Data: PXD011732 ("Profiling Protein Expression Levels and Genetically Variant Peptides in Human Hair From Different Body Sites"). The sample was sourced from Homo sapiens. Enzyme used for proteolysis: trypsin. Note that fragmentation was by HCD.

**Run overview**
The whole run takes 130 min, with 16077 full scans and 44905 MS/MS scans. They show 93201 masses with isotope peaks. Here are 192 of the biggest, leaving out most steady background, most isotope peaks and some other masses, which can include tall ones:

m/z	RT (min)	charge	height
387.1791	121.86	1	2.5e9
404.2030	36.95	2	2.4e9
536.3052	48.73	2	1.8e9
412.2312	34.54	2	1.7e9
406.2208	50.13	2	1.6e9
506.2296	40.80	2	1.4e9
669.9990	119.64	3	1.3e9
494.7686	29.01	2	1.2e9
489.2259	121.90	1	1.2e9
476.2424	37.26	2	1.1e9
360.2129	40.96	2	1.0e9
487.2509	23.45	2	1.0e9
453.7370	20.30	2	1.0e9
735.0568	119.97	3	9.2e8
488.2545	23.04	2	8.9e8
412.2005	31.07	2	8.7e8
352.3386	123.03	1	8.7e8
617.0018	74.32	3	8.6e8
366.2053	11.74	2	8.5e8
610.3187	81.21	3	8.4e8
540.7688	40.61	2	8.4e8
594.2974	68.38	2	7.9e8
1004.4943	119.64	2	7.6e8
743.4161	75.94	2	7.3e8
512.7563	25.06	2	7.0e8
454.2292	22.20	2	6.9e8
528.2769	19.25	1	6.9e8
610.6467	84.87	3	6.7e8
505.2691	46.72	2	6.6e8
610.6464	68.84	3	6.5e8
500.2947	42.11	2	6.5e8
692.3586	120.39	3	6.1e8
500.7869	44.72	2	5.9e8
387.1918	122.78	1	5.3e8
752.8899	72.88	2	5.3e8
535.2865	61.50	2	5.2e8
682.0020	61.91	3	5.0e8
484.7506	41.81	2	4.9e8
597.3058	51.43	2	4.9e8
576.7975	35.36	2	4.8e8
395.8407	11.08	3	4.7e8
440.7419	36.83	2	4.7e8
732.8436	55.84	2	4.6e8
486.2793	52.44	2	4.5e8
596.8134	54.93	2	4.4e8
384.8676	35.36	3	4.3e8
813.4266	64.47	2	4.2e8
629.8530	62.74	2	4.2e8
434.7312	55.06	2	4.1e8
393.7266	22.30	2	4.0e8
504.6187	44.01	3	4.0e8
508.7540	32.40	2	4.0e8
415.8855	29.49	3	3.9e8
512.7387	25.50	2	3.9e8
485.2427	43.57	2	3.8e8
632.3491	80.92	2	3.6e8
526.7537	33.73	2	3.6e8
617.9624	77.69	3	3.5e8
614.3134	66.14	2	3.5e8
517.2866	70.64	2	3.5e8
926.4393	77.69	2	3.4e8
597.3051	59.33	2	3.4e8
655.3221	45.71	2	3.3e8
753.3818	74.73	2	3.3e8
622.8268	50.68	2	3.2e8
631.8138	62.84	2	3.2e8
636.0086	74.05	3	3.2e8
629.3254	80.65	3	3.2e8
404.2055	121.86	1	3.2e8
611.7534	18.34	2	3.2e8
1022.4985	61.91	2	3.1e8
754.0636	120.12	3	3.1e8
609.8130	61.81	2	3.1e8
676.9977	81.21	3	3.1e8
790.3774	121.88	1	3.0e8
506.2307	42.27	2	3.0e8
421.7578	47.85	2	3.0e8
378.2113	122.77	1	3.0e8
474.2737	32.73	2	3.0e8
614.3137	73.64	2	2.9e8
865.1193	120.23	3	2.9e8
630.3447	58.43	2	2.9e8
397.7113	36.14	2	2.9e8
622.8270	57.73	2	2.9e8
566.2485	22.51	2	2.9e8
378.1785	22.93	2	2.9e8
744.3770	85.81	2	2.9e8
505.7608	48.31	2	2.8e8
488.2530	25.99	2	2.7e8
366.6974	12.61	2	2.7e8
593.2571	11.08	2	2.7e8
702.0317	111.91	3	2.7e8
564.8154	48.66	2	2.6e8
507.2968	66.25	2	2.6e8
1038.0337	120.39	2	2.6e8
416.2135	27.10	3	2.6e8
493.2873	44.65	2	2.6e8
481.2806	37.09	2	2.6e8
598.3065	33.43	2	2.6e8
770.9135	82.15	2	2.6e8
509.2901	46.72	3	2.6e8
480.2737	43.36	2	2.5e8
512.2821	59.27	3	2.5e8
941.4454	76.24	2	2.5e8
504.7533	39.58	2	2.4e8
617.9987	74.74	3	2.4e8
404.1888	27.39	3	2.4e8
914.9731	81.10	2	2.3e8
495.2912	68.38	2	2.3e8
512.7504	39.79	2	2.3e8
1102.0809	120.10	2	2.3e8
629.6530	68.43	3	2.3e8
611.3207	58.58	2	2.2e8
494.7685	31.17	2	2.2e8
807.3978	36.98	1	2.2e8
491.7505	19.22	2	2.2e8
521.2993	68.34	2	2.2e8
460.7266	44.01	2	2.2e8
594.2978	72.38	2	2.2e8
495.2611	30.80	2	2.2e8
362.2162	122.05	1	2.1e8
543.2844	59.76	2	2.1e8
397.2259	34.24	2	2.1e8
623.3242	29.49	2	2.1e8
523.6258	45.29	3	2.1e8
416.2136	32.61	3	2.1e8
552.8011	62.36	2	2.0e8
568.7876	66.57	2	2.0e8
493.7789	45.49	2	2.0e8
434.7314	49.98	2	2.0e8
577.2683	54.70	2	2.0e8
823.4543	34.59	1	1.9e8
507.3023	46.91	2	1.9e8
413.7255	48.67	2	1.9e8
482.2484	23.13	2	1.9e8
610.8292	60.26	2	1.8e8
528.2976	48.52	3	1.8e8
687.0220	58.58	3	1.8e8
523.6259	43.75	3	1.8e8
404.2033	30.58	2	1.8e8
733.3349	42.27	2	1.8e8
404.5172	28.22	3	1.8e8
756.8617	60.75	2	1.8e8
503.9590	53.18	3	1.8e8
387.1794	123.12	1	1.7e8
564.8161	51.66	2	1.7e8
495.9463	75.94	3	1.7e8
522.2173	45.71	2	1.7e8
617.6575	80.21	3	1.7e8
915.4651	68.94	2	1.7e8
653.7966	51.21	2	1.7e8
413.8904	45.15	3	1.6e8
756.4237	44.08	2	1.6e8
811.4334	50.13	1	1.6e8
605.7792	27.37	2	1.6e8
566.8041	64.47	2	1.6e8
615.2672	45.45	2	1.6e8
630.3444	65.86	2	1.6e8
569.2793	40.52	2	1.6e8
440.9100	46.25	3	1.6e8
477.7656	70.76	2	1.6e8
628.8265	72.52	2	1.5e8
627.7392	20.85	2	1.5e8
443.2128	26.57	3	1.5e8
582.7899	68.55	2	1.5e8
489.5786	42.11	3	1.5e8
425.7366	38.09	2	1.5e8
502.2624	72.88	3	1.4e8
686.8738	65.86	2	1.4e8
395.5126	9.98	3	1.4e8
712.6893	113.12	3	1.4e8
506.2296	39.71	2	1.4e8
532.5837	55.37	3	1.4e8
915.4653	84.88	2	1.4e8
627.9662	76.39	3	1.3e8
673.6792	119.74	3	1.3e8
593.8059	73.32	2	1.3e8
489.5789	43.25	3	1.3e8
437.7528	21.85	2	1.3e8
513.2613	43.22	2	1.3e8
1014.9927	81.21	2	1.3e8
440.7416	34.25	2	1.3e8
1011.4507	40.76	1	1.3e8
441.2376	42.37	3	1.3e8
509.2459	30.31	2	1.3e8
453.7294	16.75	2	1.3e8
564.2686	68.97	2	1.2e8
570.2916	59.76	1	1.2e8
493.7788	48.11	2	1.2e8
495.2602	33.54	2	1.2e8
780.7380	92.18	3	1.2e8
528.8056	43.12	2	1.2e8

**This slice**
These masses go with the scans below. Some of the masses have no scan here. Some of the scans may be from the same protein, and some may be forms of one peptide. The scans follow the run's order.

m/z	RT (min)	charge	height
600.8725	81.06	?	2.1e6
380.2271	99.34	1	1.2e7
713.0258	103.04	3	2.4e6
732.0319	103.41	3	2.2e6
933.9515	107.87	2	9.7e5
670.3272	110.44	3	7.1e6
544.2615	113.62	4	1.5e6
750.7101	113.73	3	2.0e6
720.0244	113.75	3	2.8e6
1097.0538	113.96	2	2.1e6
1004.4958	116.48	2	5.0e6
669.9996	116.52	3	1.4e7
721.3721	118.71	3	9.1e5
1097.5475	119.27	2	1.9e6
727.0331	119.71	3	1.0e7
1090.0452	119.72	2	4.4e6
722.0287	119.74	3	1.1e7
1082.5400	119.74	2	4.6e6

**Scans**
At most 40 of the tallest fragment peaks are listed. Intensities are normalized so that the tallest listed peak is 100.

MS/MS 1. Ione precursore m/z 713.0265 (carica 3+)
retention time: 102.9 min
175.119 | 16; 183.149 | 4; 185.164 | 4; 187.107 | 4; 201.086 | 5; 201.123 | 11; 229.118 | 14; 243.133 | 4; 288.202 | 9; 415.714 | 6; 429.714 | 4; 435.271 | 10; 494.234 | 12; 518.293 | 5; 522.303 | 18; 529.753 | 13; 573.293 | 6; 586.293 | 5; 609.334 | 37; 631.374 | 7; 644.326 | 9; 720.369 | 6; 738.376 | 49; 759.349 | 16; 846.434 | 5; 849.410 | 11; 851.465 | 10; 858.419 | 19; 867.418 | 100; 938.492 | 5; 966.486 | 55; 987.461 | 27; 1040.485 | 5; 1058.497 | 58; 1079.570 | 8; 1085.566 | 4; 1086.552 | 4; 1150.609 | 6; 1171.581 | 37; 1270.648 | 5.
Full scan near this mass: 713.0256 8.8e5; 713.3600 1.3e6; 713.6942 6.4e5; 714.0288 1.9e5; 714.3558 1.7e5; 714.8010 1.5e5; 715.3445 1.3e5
Call: KSDLEAN(+0.98)VEALVEESSFLR
P(correct): 0.98
Alternative assignments: none in contention
Annotated peaks: y1 175.119 | EA internal 201.086 | DL-CO internal 201.123 | DL internal 229.118 | LE internal 243.133 | y2 288.202 | b8 2+ 429.714 | y3 435.271 | b9 2+ 494.234 | y4 522.303 | b10 2+ 529.753 | b11 2+ 586.293 | y5 609.334 | b6 644.326 | y6-H2O 720.369 | y6 738.376 | b7 759.349 | y7-H2O 849.410 | b8 858.419 | y7 867.418 | y8 966.486 | b9 987.461 | b10-H2O 1040.485 | b10 1058.497 | y9 1079.570 | y10 1150.609 | b11 1171.581 | b12 1270.648

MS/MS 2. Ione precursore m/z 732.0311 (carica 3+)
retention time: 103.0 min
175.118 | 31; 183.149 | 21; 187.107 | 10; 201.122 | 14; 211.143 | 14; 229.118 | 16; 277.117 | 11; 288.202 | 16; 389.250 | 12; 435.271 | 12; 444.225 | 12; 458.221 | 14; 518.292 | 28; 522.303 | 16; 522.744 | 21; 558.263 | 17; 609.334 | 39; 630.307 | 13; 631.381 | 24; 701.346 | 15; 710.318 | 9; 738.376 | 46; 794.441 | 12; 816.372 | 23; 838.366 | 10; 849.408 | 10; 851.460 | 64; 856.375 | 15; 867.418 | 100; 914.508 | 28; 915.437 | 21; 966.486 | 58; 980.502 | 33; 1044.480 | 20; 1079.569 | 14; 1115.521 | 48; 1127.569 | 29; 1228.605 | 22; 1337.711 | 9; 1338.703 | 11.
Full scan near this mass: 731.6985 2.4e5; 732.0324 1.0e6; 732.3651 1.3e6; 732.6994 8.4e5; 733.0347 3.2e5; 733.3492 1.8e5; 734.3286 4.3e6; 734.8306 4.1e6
Relative to scan 1, the neutral mass is about 57.01 Da heavier. Recurring here: that scan's y2, y3, y4, y5, y6, y7, y8 and y9. Moved by the same mass, divided by the ion's charge: that scan's b7 to 816.372, b8 to 915.437, b8 2+ to 458.221, b9 to 1044.480, b9 2+ to 522.744.
Call: K(+58.01)SDLEANVEALVEESSFLR
P(correct): 0.75
Alternative assignments: none in contention
Annotated peaks: y1 175.118 | DL-CO internal 201.122 | DL internal 229.118 | y2 288.202 | y3 435.271 | b8 2+ 458.221 | y4 522.303 | b9 2+ 522.744 | b10 2+ 558.263 | y5 609.334 | y6 738.376 | b7 816.372 | y7-H2O 849.408 | y7 867.418 | b8 915.437 | y8 966.486 | b9 1044.480 | y9 1079.569 | b10 1115.521 | b11 1228.605

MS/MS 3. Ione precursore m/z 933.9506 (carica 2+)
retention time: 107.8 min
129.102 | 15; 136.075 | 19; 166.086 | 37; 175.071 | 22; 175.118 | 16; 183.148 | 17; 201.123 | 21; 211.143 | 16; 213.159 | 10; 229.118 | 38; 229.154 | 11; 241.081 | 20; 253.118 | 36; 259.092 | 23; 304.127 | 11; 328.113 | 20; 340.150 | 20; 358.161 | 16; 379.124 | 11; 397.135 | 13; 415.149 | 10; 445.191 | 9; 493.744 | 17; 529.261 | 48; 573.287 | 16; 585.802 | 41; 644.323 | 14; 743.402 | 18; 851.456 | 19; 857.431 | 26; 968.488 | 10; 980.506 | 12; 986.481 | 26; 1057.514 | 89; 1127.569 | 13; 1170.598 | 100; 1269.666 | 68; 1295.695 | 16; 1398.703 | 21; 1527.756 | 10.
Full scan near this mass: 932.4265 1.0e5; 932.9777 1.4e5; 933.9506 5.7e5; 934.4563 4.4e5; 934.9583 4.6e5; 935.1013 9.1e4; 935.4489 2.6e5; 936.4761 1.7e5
Call: KSDLEANVEALVEESSF
P(correct): 0.99
Alternative assignments: none in contention
Annotated peaks: y1 166.086 | SS internal 175.071 | DL-CO internal 201.123 | LV internal 213.159 | DL internal 229.118 | EE-H2O internal 241.081 | y2 253.118 | EE internal 259.092 | y3 340.150 | DLE internal 358.161 | SDLE internal 445.191 | b9 2+ 493.744 | b10 2+ 529.261 | b5 573.287 | b11 2+ 585.802 | b6 644.323 | b8 857.431 | b9 986.481 | b10 1057.514 | b11 1170.598 | b12 1269.666 | b13 1398.703 | b14 1527.756

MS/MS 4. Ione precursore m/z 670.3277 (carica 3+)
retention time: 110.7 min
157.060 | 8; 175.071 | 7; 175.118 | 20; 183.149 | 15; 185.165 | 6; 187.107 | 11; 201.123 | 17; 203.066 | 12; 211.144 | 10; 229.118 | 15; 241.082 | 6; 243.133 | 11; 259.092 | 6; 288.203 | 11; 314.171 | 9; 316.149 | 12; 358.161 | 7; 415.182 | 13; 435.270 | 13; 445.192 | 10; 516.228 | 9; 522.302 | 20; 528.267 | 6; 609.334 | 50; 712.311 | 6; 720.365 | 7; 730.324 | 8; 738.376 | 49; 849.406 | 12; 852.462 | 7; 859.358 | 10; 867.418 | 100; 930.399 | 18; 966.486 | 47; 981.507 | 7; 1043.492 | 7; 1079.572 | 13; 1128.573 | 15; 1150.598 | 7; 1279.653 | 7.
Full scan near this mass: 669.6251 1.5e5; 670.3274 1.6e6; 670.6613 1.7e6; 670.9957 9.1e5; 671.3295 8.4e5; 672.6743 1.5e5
Relative to scan 1, the neutral mass is about 128.10 Da lighter. Shared peaks include scan 1's y3, y4, y5, y6, y7, y8, y9 and y10. Shifted by that mass: that scan's b6 to 516.228 (b5 here), b8 to 730.324 (b7 here), b9 to 859.358 (b8 here), b10 to 930.399 (b9 here), b11 to 1043.492 (b10 here).
Call: SDLEAN(+0.98)VEALVEESSFLR
P(correct): 0.95
Alternative assignments: none in contention
Annotated peaks: a2 175.071 | y1 175.118 | DL-CO internal 201.123 | b2 203.066 | DL internal 229.118 | EE-H2O internal 241.082 | LE internal 243.133 | EE internal 259.092 | y2 288.203 | LEA internal 314.171 | b3 316.149 | DLE internal 358.161 | EAN(+0.98)V internal 415.182 | y3 435.270 | b4 445.192 | b5 516.228 | y4 522.302 | y5 609.334 | b7-H2O 712.311 | y6-H2O 720.365 | b7 730.324 | y6 738.376 | y7-H2O 849.406 | b8 859.358 | y7 867.418 | b9 930.399 | y8 966.486 | b10 1043.492 | y9 1079.572 | y10 1150.598 | y11 1279.653

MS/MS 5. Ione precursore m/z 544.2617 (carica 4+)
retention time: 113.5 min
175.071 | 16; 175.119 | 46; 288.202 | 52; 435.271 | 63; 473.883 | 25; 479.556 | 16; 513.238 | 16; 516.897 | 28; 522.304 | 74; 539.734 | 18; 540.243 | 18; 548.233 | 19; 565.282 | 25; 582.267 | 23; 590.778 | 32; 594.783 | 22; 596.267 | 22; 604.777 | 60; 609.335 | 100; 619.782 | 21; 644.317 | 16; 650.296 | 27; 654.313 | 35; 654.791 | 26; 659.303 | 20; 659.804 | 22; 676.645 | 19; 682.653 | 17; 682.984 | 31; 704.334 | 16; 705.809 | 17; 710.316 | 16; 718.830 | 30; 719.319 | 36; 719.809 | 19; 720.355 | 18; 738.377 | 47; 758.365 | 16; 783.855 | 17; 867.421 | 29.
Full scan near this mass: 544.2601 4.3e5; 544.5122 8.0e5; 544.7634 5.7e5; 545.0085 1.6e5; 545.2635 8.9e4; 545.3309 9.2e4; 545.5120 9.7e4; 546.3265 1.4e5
Compared with scan 1, the neutral mass is about 36.96 Da heavier. Shared peaks include that scan's b6, y1, y2, y3, y4, y5, y6 and y7. Moved by the same mass, divided by the ion's charge: scan 1's b10 2+ to 548.233, b11 2+ to 604.777.
Call: KSDLEANVEALVEESSFLR, carrying a calcium ion in place of two protons (+37.947 Da) at an undetermined site
P(correct): 0.90
Alternative assignments: none in contention
Annotated peaks: SS internal 175.071 | y1 175.119 | y2 288.202 | y3 435.271 | y4 522.304 | b10 2+ 548.233 | b11-NH3 2+ 596.267 | b11 2+ 604.777 | y5 609.335 | b6 644.317 | y11-H2O 2+ 650.296 | b12 2+ 654.313 | y11 2+ 659.303 | y11 2+ isotope 659.804 | b13-NH3 2+ 710.316 | b13 2+ 718.830 | y6 738.377 | b7 758.365 | y7 867.421

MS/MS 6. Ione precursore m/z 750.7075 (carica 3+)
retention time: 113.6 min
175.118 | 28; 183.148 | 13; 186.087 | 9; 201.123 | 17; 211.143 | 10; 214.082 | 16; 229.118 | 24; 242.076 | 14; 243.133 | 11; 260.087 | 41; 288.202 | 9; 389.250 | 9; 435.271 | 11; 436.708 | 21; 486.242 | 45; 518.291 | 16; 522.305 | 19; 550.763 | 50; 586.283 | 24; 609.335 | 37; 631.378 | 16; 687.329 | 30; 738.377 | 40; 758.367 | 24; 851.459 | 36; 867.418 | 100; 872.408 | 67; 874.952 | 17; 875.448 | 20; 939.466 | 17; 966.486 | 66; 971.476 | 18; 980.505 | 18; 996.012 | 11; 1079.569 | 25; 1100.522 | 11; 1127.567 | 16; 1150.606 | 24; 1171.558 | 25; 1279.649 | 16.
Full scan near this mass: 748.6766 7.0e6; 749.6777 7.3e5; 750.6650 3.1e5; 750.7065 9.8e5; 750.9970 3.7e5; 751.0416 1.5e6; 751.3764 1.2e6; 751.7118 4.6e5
Relative to scan 5, the neutral mass is about 76.08 Da heavier. Shared peaks include scan 5's y1, y2, y3, y4, y5, y6 and y7. Moved by the same mass, divided by the ion's charge: that scan's b10 2+ to 586.283.
Call: K(+114.03)SDLEANVEALVEESSFLR
P(correct): 0.50
Alternative assignments: none in contention
Annotated peaks: y1 175.118 | AN internal 186.087 | DL-CO internal 201.123 | DL internal 229.118 | LE internal 243.133 | y2 288.202 | y3 435.271 | b7 2+ 436.708 | b8 2+ 486.242 | y4 522.305 | b9 2+ 550.763 | b10 2+ 586.283 | y5 609.335 | b5 687.329 | y6 738.377 | b6 758.367 | y7 867.418 | b7 872.408 | y8 966.486 | b8 971.476 | y9 1079.569 | b9 1100.522 | y10 1150.606 | b10 1171.558 | y11 1279.649

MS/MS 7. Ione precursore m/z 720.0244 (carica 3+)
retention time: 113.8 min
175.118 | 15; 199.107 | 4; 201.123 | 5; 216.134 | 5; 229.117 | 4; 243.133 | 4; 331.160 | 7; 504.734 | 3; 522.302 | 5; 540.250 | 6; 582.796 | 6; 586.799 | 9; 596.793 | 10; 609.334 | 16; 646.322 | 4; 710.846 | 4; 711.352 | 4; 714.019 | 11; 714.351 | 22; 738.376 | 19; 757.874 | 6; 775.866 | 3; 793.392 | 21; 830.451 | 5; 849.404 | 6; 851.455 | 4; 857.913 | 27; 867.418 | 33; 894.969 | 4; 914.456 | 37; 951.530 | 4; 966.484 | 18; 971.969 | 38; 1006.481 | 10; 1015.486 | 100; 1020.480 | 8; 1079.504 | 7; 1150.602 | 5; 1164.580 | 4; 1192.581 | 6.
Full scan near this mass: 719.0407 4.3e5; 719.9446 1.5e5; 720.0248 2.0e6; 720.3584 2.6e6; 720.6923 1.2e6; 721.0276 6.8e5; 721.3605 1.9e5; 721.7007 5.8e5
Against scan 5, this peptide measures about 15.97 Da lighter. Shared peaks include that scan's y1, y4, y5, y6 and y7. Moved by the same mass, divided by the ion's charge: that scan's b10 2+ to 540.250, b11 2+ to 596.793, b12 2+ to 646.322, b13 2+ to 710.846.
Call: KSDLEANVEALVEESSFLR + a sodium ion in place of a proton (+21.982 Da) (site open)
P(correct): 0.90
Alternative assignments: none in contention
Annotated peaks: y1 175.118 | b2-NH3 199.107 | DL-CO internal 201.123 | b2 216.134 | DL internal 229.117 | LE internal 243.133 | b3 331.160 | b9 2+ 504.734 | y4 522.302 | b10 2+ 540.250 | b11 2+ 596.793 | y5 609.334 | b12 2+ 646.322 | b13 2+ 710.846 | b13 2+ isotope 711.352 | precursor-H2O 3+ 714.019 | precursor-NH3 3+ 714.351 | y6 738.376 | y13 2+ 757.874 | y14 2+ 793.392 | y7-H2O 849.404 | y15 2+ 857.913 | y7 867.418 | y16 2+ 914.456 | y8 966.484 | y17 2+ 971.969 | y18-H2O 2+ 1006.481 | y18 2+ 1015.486 | b10 1079.504 | y10 1150.602 | a11 1164.580 | b11 1192.581

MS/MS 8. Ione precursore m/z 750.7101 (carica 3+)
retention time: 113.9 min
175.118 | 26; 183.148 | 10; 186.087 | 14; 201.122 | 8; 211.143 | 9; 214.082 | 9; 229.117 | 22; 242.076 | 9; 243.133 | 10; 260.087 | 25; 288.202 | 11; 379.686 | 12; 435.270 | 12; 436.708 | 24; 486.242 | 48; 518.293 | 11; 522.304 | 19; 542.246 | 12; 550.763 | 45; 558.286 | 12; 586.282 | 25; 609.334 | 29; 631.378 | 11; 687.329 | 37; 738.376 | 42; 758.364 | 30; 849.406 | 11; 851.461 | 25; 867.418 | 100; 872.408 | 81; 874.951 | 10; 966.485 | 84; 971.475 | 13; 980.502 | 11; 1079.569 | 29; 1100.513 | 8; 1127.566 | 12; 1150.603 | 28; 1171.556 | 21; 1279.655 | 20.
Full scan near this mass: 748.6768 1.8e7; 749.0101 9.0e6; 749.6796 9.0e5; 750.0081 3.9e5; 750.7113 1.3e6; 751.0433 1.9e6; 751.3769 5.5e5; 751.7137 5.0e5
Call: K(+114.03)SDLEANVEALVEESSFLR
P(correct): 0.50
Alternative assignments: none in contention
Annotated peaks: y1 175.118 | AN internal 186.087 | DL-CO internal 201.122 | DL internal 229.117 | LE internal 243.133 | y2 288.202 | b6 2+ 379.686 | y3 435.270 | b7 2+ 436.708 | b8 2+ 486.242 | y4 522.304 | b9-NH3 2+ 542.246 | b9 2+ 550.763 | b4 558.286 | b10 2+ 586.282 | y5 609.334 | b5 687.329 | y6 738.376 | b6 758.364 | y7-H2O 849.406 | y7 867.418 | b7 872.408 | y8 966.485 | b8 971.475 | y9 1079.569 | b9 1100.513 | y10 1150.603 | b10 1171.556 | y11 1279.655

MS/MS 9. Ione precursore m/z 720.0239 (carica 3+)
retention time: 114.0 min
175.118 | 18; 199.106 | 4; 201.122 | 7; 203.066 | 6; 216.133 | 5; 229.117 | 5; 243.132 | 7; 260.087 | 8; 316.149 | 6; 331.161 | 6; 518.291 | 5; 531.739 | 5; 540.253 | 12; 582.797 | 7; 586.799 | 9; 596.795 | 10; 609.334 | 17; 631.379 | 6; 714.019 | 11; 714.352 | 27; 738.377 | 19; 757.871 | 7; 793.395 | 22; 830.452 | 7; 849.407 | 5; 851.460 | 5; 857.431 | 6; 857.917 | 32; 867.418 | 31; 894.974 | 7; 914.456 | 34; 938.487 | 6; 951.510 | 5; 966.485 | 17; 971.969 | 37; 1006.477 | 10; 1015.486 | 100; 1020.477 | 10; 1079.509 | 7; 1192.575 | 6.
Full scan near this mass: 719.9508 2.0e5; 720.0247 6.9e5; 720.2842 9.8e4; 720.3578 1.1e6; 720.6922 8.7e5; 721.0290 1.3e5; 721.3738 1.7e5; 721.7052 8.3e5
Same precursor as scan 7 and at about the same time. The peaks in common include that scan's y7, y8, y13 2+, y14 2+, y15 2+, y16 2+, y17 2+ and y18 2+.
Call: KSDLEANVEALVEESSFLR plus a sodium ion in place of a proton (+21.982 Da), site not determined
P(correct): 0.90
Alternative assignments: none in contention
Annotated peaks: y1 175.118 | b2-NH3 199.106 | DL-CO internal 201.122 | SD internal 203.066 | b2 216.133 | DL internal 229.117 | LE internal 243.132 | SDL internal 316.149 | b3 331.161 | b10-NH3 2+ 531.739 | b10 2+ 540.253 | b11 2+ 596.795 | y5 609.334 | precursor-H2O 3+ 714.019 | precursor-NH3 3+ 714.352 | y6 738.377 | y13 2+ 757.871 | y14 2+ 793.395 | y7-H2O 849.407 | b8 857.431 | y15 2+ 857.917 | y7 867.418 | y16 2+ 914.456 | y8 966.485 | y17 2+ 971.969 | y18-H2O 2+ 1006.477 | y18 2+ 1015.486 | b10 1079.509 | b11 1192.575

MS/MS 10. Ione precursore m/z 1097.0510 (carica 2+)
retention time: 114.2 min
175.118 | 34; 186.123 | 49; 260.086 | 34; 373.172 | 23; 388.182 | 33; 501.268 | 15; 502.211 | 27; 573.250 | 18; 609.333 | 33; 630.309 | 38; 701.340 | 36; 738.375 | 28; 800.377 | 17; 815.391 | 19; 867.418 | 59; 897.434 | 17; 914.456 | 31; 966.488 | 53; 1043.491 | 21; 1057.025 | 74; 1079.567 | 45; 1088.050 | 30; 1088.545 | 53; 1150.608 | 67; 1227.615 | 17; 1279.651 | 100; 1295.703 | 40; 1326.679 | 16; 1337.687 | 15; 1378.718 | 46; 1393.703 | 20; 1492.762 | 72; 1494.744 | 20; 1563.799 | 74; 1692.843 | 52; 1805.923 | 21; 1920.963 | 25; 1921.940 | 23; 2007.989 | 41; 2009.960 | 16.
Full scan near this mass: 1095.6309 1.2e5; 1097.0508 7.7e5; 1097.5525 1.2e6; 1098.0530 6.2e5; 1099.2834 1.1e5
Relative to scan 5, the neutral mass is about 19.07 Da heavier. Shared peaks include that scan's y1, y5, y6 and y7.
Call: (+57.02)-KSDLEANVEALVEESSFLR
P(correct): 0.80
Alternative assignments: K(+57.02)SDLEANVEALVEESSFLR - 0.10
The doubt is over which residue is modified.
Annotated peaks for the first candidate: y1 175.118 | b1 186.123 | b3 388.182 | b4 501.268 | y5 609.333 | b5 630.309 | b6 701.340 | y6 738.375 | b7 815.391 | y7 867.418 | b8-NH3 897.434 | b8 914.456 | y8 966.488 | b9 1043.491 | y9 1079.567 | precursor-H2O 2+ 1088.050 | precursor-NH3 2+ 1088.545 | y10 1150.608 | b11 1227.615 | y11 1279.651 | b12 1326.679 | y12 1378.718 | y13 1492.762 | y14 1563.799 | y15 1692.843 | y16 1805.923 | y17 1920.963 | y18 2007.989

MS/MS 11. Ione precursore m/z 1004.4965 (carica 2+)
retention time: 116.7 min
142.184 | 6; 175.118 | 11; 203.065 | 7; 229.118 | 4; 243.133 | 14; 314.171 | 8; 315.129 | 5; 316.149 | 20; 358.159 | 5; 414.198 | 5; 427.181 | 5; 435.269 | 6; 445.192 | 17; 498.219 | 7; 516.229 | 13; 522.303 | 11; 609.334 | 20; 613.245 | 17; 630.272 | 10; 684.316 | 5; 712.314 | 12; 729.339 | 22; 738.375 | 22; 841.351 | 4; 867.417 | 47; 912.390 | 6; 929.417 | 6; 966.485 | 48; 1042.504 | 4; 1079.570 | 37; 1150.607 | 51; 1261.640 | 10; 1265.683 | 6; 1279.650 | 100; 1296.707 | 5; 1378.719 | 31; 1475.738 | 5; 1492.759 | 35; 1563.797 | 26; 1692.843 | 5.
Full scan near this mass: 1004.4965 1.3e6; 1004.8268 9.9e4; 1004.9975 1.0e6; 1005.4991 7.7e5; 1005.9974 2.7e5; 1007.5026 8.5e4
Compared with scan 4, the neutral mass is about 0.98 Da lighter. Recurring here: that scan's y4, y5, y6, y7, y8, y9, y10 and y11. Moved by the same mass: that scan's b7 to 729.339, b9 to 929.417, b10 to 1042.504.
Call: SDLEANVEALVEESSFLR
P(correct): 0.99
Alternative assignments: none in contention
Annotated peaks: y1 175.118 | b2 203.065 | DL internal 229.118 | LE internal 243.133 | LEA internal 314.171 | EAN internal 315.129 | b3 316.149 | DLE internal 358.159 | EANV internal 414.198 | b4-H2O 427.181 | y3 435.269 | b4 445.192 | b5-H2O 498.219 | b5 516.229 | y4 522.303 | y5 609.334 | b6-NH3 613.245 | b6 630.272 | b7-NH3 712.314 | b7 729.339 | y6 738.375 | b8-NH3 841.351 | y7 867.417 | b9-NH3 912.390 | b9 929.417 | y8 966.485 | b10 1042.504 | y9 1079.570 | y10 1150.607 | y11-H2O 1261.640 | y11 1279.650 | y12 1378.719 | y13-NH3 1475.738 | y13 1492.759 | y14 1563.797 | y15 1692.843

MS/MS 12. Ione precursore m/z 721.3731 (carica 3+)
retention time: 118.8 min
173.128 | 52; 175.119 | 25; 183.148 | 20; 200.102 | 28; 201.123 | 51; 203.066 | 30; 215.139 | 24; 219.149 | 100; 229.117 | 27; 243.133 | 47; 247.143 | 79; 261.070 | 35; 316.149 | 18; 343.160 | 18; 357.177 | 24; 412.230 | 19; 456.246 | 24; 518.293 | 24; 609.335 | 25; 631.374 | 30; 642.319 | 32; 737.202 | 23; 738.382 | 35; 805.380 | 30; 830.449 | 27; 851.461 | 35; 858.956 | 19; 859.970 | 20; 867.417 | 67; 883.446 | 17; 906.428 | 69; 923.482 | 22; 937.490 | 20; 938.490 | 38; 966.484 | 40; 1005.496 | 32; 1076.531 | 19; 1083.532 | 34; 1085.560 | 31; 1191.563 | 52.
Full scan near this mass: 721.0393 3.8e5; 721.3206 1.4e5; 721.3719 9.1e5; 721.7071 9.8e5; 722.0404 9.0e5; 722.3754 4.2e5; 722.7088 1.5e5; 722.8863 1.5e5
Call: no reliable match

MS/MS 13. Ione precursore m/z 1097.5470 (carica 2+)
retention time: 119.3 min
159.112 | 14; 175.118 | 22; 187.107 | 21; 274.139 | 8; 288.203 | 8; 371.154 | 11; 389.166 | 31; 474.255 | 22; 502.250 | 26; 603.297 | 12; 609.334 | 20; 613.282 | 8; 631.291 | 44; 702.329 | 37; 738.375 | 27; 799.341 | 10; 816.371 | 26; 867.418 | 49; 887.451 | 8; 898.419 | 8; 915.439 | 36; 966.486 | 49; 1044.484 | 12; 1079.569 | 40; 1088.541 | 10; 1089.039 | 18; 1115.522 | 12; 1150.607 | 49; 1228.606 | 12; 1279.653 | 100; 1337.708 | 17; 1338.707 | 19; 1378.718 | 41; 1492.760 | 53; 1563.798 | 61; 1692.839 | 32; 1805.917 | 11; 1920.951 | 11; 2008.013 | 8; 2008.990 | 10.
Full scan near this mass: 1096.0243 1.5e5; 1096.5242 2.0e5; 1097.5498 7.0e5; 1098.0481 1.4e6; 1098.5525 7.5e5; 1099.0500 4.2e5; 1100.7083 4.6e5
Against scan 5, the neutral mass is about 20.06 Da heavier. Recurring here: scan 5's y1, y2, y5, y6 and y7.
Call: K(+58.01)SDLEANVEALVEESSFLR
P(correct): 0.55
Alternative assignments: (+58.01)-KSDLEANVEALVEESSFLR - 0.20
The doubt is over which residue is modified.
Annotated peaks for the first candidate: a1 159.112 | y1 175.118 | b2 274.139 | y2 288.203 | b3-H2O 371.154 | b3 389.166 | a4 474.255 | b4 502.250 | a5 603.297 | y5 609.334 | b5-H2O 613.282 | b5 631.291 | b6 702.329 | y6 738.375 | b7-NH3 799.341 | b7 816.371 | y7 867.418 | b8-NH3 898.419 | b8 915.439 | y8 966.486 | b9 1044.484 | y9 1079.569 | precursor-H2O 2+ 1088.541 | precursor-NH3 2+ 1089.039 | b10 1115.522 | y10 1150.607 | b11 1228.606 | y11 1279.653 | y12 1378.718 | y13 1492.760 | y14 1563.798 | y15 1692.839 | y16 1805.917 | y17 1920.951

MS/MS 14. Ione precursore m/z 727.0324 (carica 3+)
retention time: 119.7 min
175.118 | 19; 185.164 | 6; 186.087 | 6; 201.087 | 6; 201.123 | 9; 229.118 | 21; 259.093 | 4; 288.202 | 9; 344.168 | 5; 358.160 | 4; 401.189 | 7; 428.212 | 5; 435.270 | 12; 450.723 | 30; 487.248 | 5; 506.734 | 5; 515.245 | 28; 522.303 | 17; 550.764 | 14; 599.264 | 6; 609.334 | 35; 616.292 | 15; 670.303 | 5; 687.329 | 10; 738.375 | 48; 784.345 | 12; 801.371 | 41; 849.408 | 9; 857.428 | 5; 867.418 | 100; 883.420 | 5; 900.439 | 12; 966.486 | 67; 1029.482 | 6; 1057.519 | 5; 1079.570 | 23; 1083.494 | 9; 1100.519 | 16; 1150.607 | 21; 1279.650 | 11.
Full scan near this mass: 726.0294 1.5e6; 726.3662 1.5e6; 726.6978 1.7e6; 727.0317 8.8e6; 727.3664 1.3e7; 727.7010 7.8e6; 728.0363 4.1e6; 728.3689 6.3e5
Against scan 5, this peptide measures about 5.06 Da heavier. The peaks in common include that scan's y1, y2, y3, y4, y5, y6 and y7. Shifted by that mass, divided by the ion's charge: that scan's b10 2+ to 550.764.
Call: (+43.01)-KSDLEANVEALVEESSFLR
P(correct): 0.90
Alternative assignments: none in contention
Annotated peaks: y1 175.118 | AN internal 186.087 | EA internal 201.087 | DL-CO internal 201.123 | DL internal 229.118 | EE internal 259.093 | y2 288.202 | b6 2+ 344.168 | DLE internal 358.160 | b7 2+ 401.189 | LEAN internal 428.212 | y3 435.270 | b8 2+ 450.723 | b4 487.248 | b9-NH3 2+ 506.734 | b9 2+ 515.245 | y4 522.303 | b10 2+ 550.764 | b5-NH3 599.264 | y5 609.334 | b5 616.292 | b6-NH3 670.303 | b6 687.329 | y6 738.375 | b7-NH3 784.345 | b7 801.371 | y7-H2O 849.408 | y7 867.418 | b8-NH3 883.420 | b8 900.439 | y8 966.486 | b9 1029.482 | y9 1079.570 | b10-NH3 1083.494 | b10 1100.519 | y10 1150.607 | y11 1279.650

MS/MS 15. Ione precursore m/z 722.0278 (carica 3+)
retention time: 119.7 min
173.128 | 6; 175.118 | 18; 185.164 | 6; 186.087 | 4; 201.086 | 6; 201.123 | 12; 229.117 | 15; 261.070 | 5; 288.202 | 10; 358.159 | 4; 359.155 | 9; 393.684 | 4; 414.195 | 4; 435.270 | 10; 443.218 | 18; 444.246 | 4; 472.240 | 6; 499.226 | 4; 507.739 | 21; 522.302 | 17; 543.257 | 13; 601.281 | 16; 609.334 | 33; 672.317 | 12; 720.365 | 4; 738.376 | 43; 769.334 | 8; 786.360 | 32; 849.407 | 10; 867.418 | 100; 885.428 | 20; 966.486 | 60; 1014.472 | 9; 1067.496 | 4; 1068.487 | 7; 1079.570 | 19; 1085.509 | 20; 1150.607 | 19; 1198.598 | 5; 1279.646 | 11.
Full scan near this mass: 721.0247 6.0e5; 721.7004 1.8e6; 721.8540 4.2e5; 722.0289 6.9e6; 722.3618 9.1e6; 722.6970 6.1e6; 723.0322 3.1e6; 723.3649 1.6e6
Compared with scan 7, this peptide measures about 6.01 Da heavier. The peaks in common include scan 7's y1, y4, y5, y6, y7, y8 and y10. Moved by the same mass, divided by the ion's charge: scan 7's b9 2+ to 507.739, b10 to 1085.509, b10 2+ to 543.257, b11 to 1198.598.
Call: (+27.99)-KSDLEANVEALVEESSFLR
P(correct): 0.80
Alternative assignments: KS(+27.99)DLEANVEALVEESSFLR - 0.10
The doubt is over which residue is modified.
Annotated peaks for the first candidate: y1 175.118 | AN internal 186.087 | EA internal 201.086 | DL-CO internal 201.123 | DL internal 229.117 | y2 288.202 | DLE internal 358.159 | b3 359.155 | b7 2+ 393.684 | EANV internal 414.195 | y3 435.270 | b8 2+ 443.218 | a4 444.246 | b4 472.240 | b9-NH3 2+ 499.226 | b9 2+ 507.739 | y4 522.302 | b10 2+ 543.257 | b5 601.281 | y5 609.334 | b6 672.317 | y6-H2O 720.365 | y6 738.376 | b7-NH3 769.334 | b7 786.360 | y7-H2O 849.407 | y7 867.418 | b8 885.428 | y8 966.486 | b9 1014.472 | b10-H2O 1067.496 | b10-NH3 1068.487 | y9 1079.570 | b10 1085.509 | y10 1150.607 | b11 1198.598 | y11 1279.646

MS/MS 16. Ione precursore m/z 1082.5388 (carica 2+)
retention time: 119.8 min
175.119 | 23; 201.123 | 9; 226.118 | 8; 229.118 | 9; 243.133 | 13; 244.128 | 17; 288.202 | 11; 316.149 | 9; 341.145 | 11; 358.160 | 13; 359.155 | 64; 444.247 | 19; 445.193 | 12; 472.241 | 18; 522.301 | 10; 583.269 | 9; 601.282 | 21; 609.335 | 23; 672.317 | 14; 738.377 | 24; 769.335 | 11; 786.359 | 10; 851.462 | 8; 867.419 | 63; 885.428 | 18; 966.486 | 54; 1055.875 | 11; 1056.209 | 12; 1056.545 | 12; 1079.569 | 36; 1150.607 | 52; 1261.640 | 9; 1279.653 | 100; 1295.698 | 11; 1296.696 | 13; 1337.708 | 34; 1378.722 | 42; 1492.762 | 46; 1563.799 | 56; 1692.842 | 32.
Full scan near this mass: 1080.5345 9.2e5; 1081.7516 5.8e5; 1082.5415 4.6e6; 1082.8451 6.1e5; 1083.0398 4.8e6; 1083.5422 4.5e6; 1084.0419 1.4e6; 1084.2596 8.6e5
Compared with scan 7, this peptide measures about 6.01 Da heavier. Shared peaks include scan 7's y1, y4, y5, y6, y7, y8 and y10.
Call: K(+27.99)SDLEANVEALVEESSFLR
P(correct): 0.80
Alternative assignments: (+27.99)-KSDLEANVEALVEESSFLR - 0.10
The doubt is over which residue is modified.
Annotated peaks for the first candidate: y1 175.119 | DL-CO internal 201.123 | b2-H2O 226.118 | DL internal 229.118 | LE internal 243.133 | b2 244.128 | y2 288.202 | SDL internal 316.149 | b3-H2O 341.145 | DLE internal 358.160 | b3 359.155 | a4 444.247 | SDLE internal 445.193 | b4 472.241 | y4 522.301 | b5-H2O 583.269 | b5 601.282 | y5 609.335 | b6 672.317 | y6 738.377 | b7-NH3 769.335 | b7 786.359 | y7 867.419 | b8 885.428 | y8 966.486 | y9 1079.569 | y10 1150.607 | y11-H2O 1261.640 | y11 1279.653 | y12 1378.722 | y13 1492.762 | y14 1563.799 | y15 1692.842

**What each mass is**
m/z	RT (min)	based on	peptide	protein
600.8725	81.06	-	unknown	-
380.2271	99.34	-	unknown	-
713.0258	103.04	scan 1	KSDLEAN(+0.98)VEALVEESSFLR	KRT85 (or a close relative)
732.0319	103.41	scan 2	K(+58.01)SDLEANVEALVEESSFLR (uncertain)	KRT85 (or a close relative), if the peptide is right
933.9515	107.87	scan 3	KSDLEANVEALVEESSF	KRT85 (or a close relative)
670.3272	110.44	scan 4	SDLEAN(+0.98)VEALVEESSFLR	KRT85 (or a close relative)
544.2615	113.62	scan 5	KSDLEANVEALVEESSFLR and a calcium ion in place of two protons (+37.947 Da), position not fixed by the fragments	KRT85 (or a close relative)
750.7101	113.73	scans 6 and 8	K(+114.03)SDLEANVEALVEESSFLR (uncertain)	KRT85 (or a close relative), if the peptide is right
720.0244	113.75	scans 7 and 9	KSDLEANVEALVEESSFLR and a sodium ion in place of a proton (+21.982 Da), position not fixed by the fragments	KRT85 (or a close relative)
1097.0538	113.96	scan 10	(+57.02)-KSDLEANVEALVEESSFLR (site uncertain)	KRT85 (or a close relative)
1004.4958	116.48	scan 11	SDLEANVEALVEESSFLR	KRT85 (or a close relative)
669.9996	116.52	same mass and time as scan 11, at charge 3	SDLEANVEALVEESSFLR	KRT85 (or a close relative)
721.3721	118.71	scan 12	unknown	-
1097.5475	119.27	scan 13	K(+58.01)SDLEANVEALVEESSFLR (uncertain)	KRT85 (or a close relative), if the peptide is right
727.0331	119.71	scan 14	(+43.01)-KSDLEANVEALVEESSFLR	KRT85 (or a close relative)
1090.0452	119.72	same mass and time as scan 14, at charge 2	(+43.01)-KSDLEANVEALVEESSFLR	KRT85 (or a close relative)
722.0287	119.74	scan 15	(+27.99)-KSDLEANVEALVEESSFLR (site uncertain)	KRT85 (or a close relative)
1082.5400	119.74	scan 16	K(+27.99)SDLEANVEALVEESSFLR (site uncertain)	KRT85 (or a close relative)

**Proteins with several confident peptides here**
- Scans 1, 3, 4, 5, 7, 9, 10, 11, 14, 15 and 16: 3 peptides of Keratin, type II cuticular Hb5 (KRT85, P78386). These scans cover residues 239-257 of its 507 residues. Scans 2, 6, 8 and 13 may belong here too.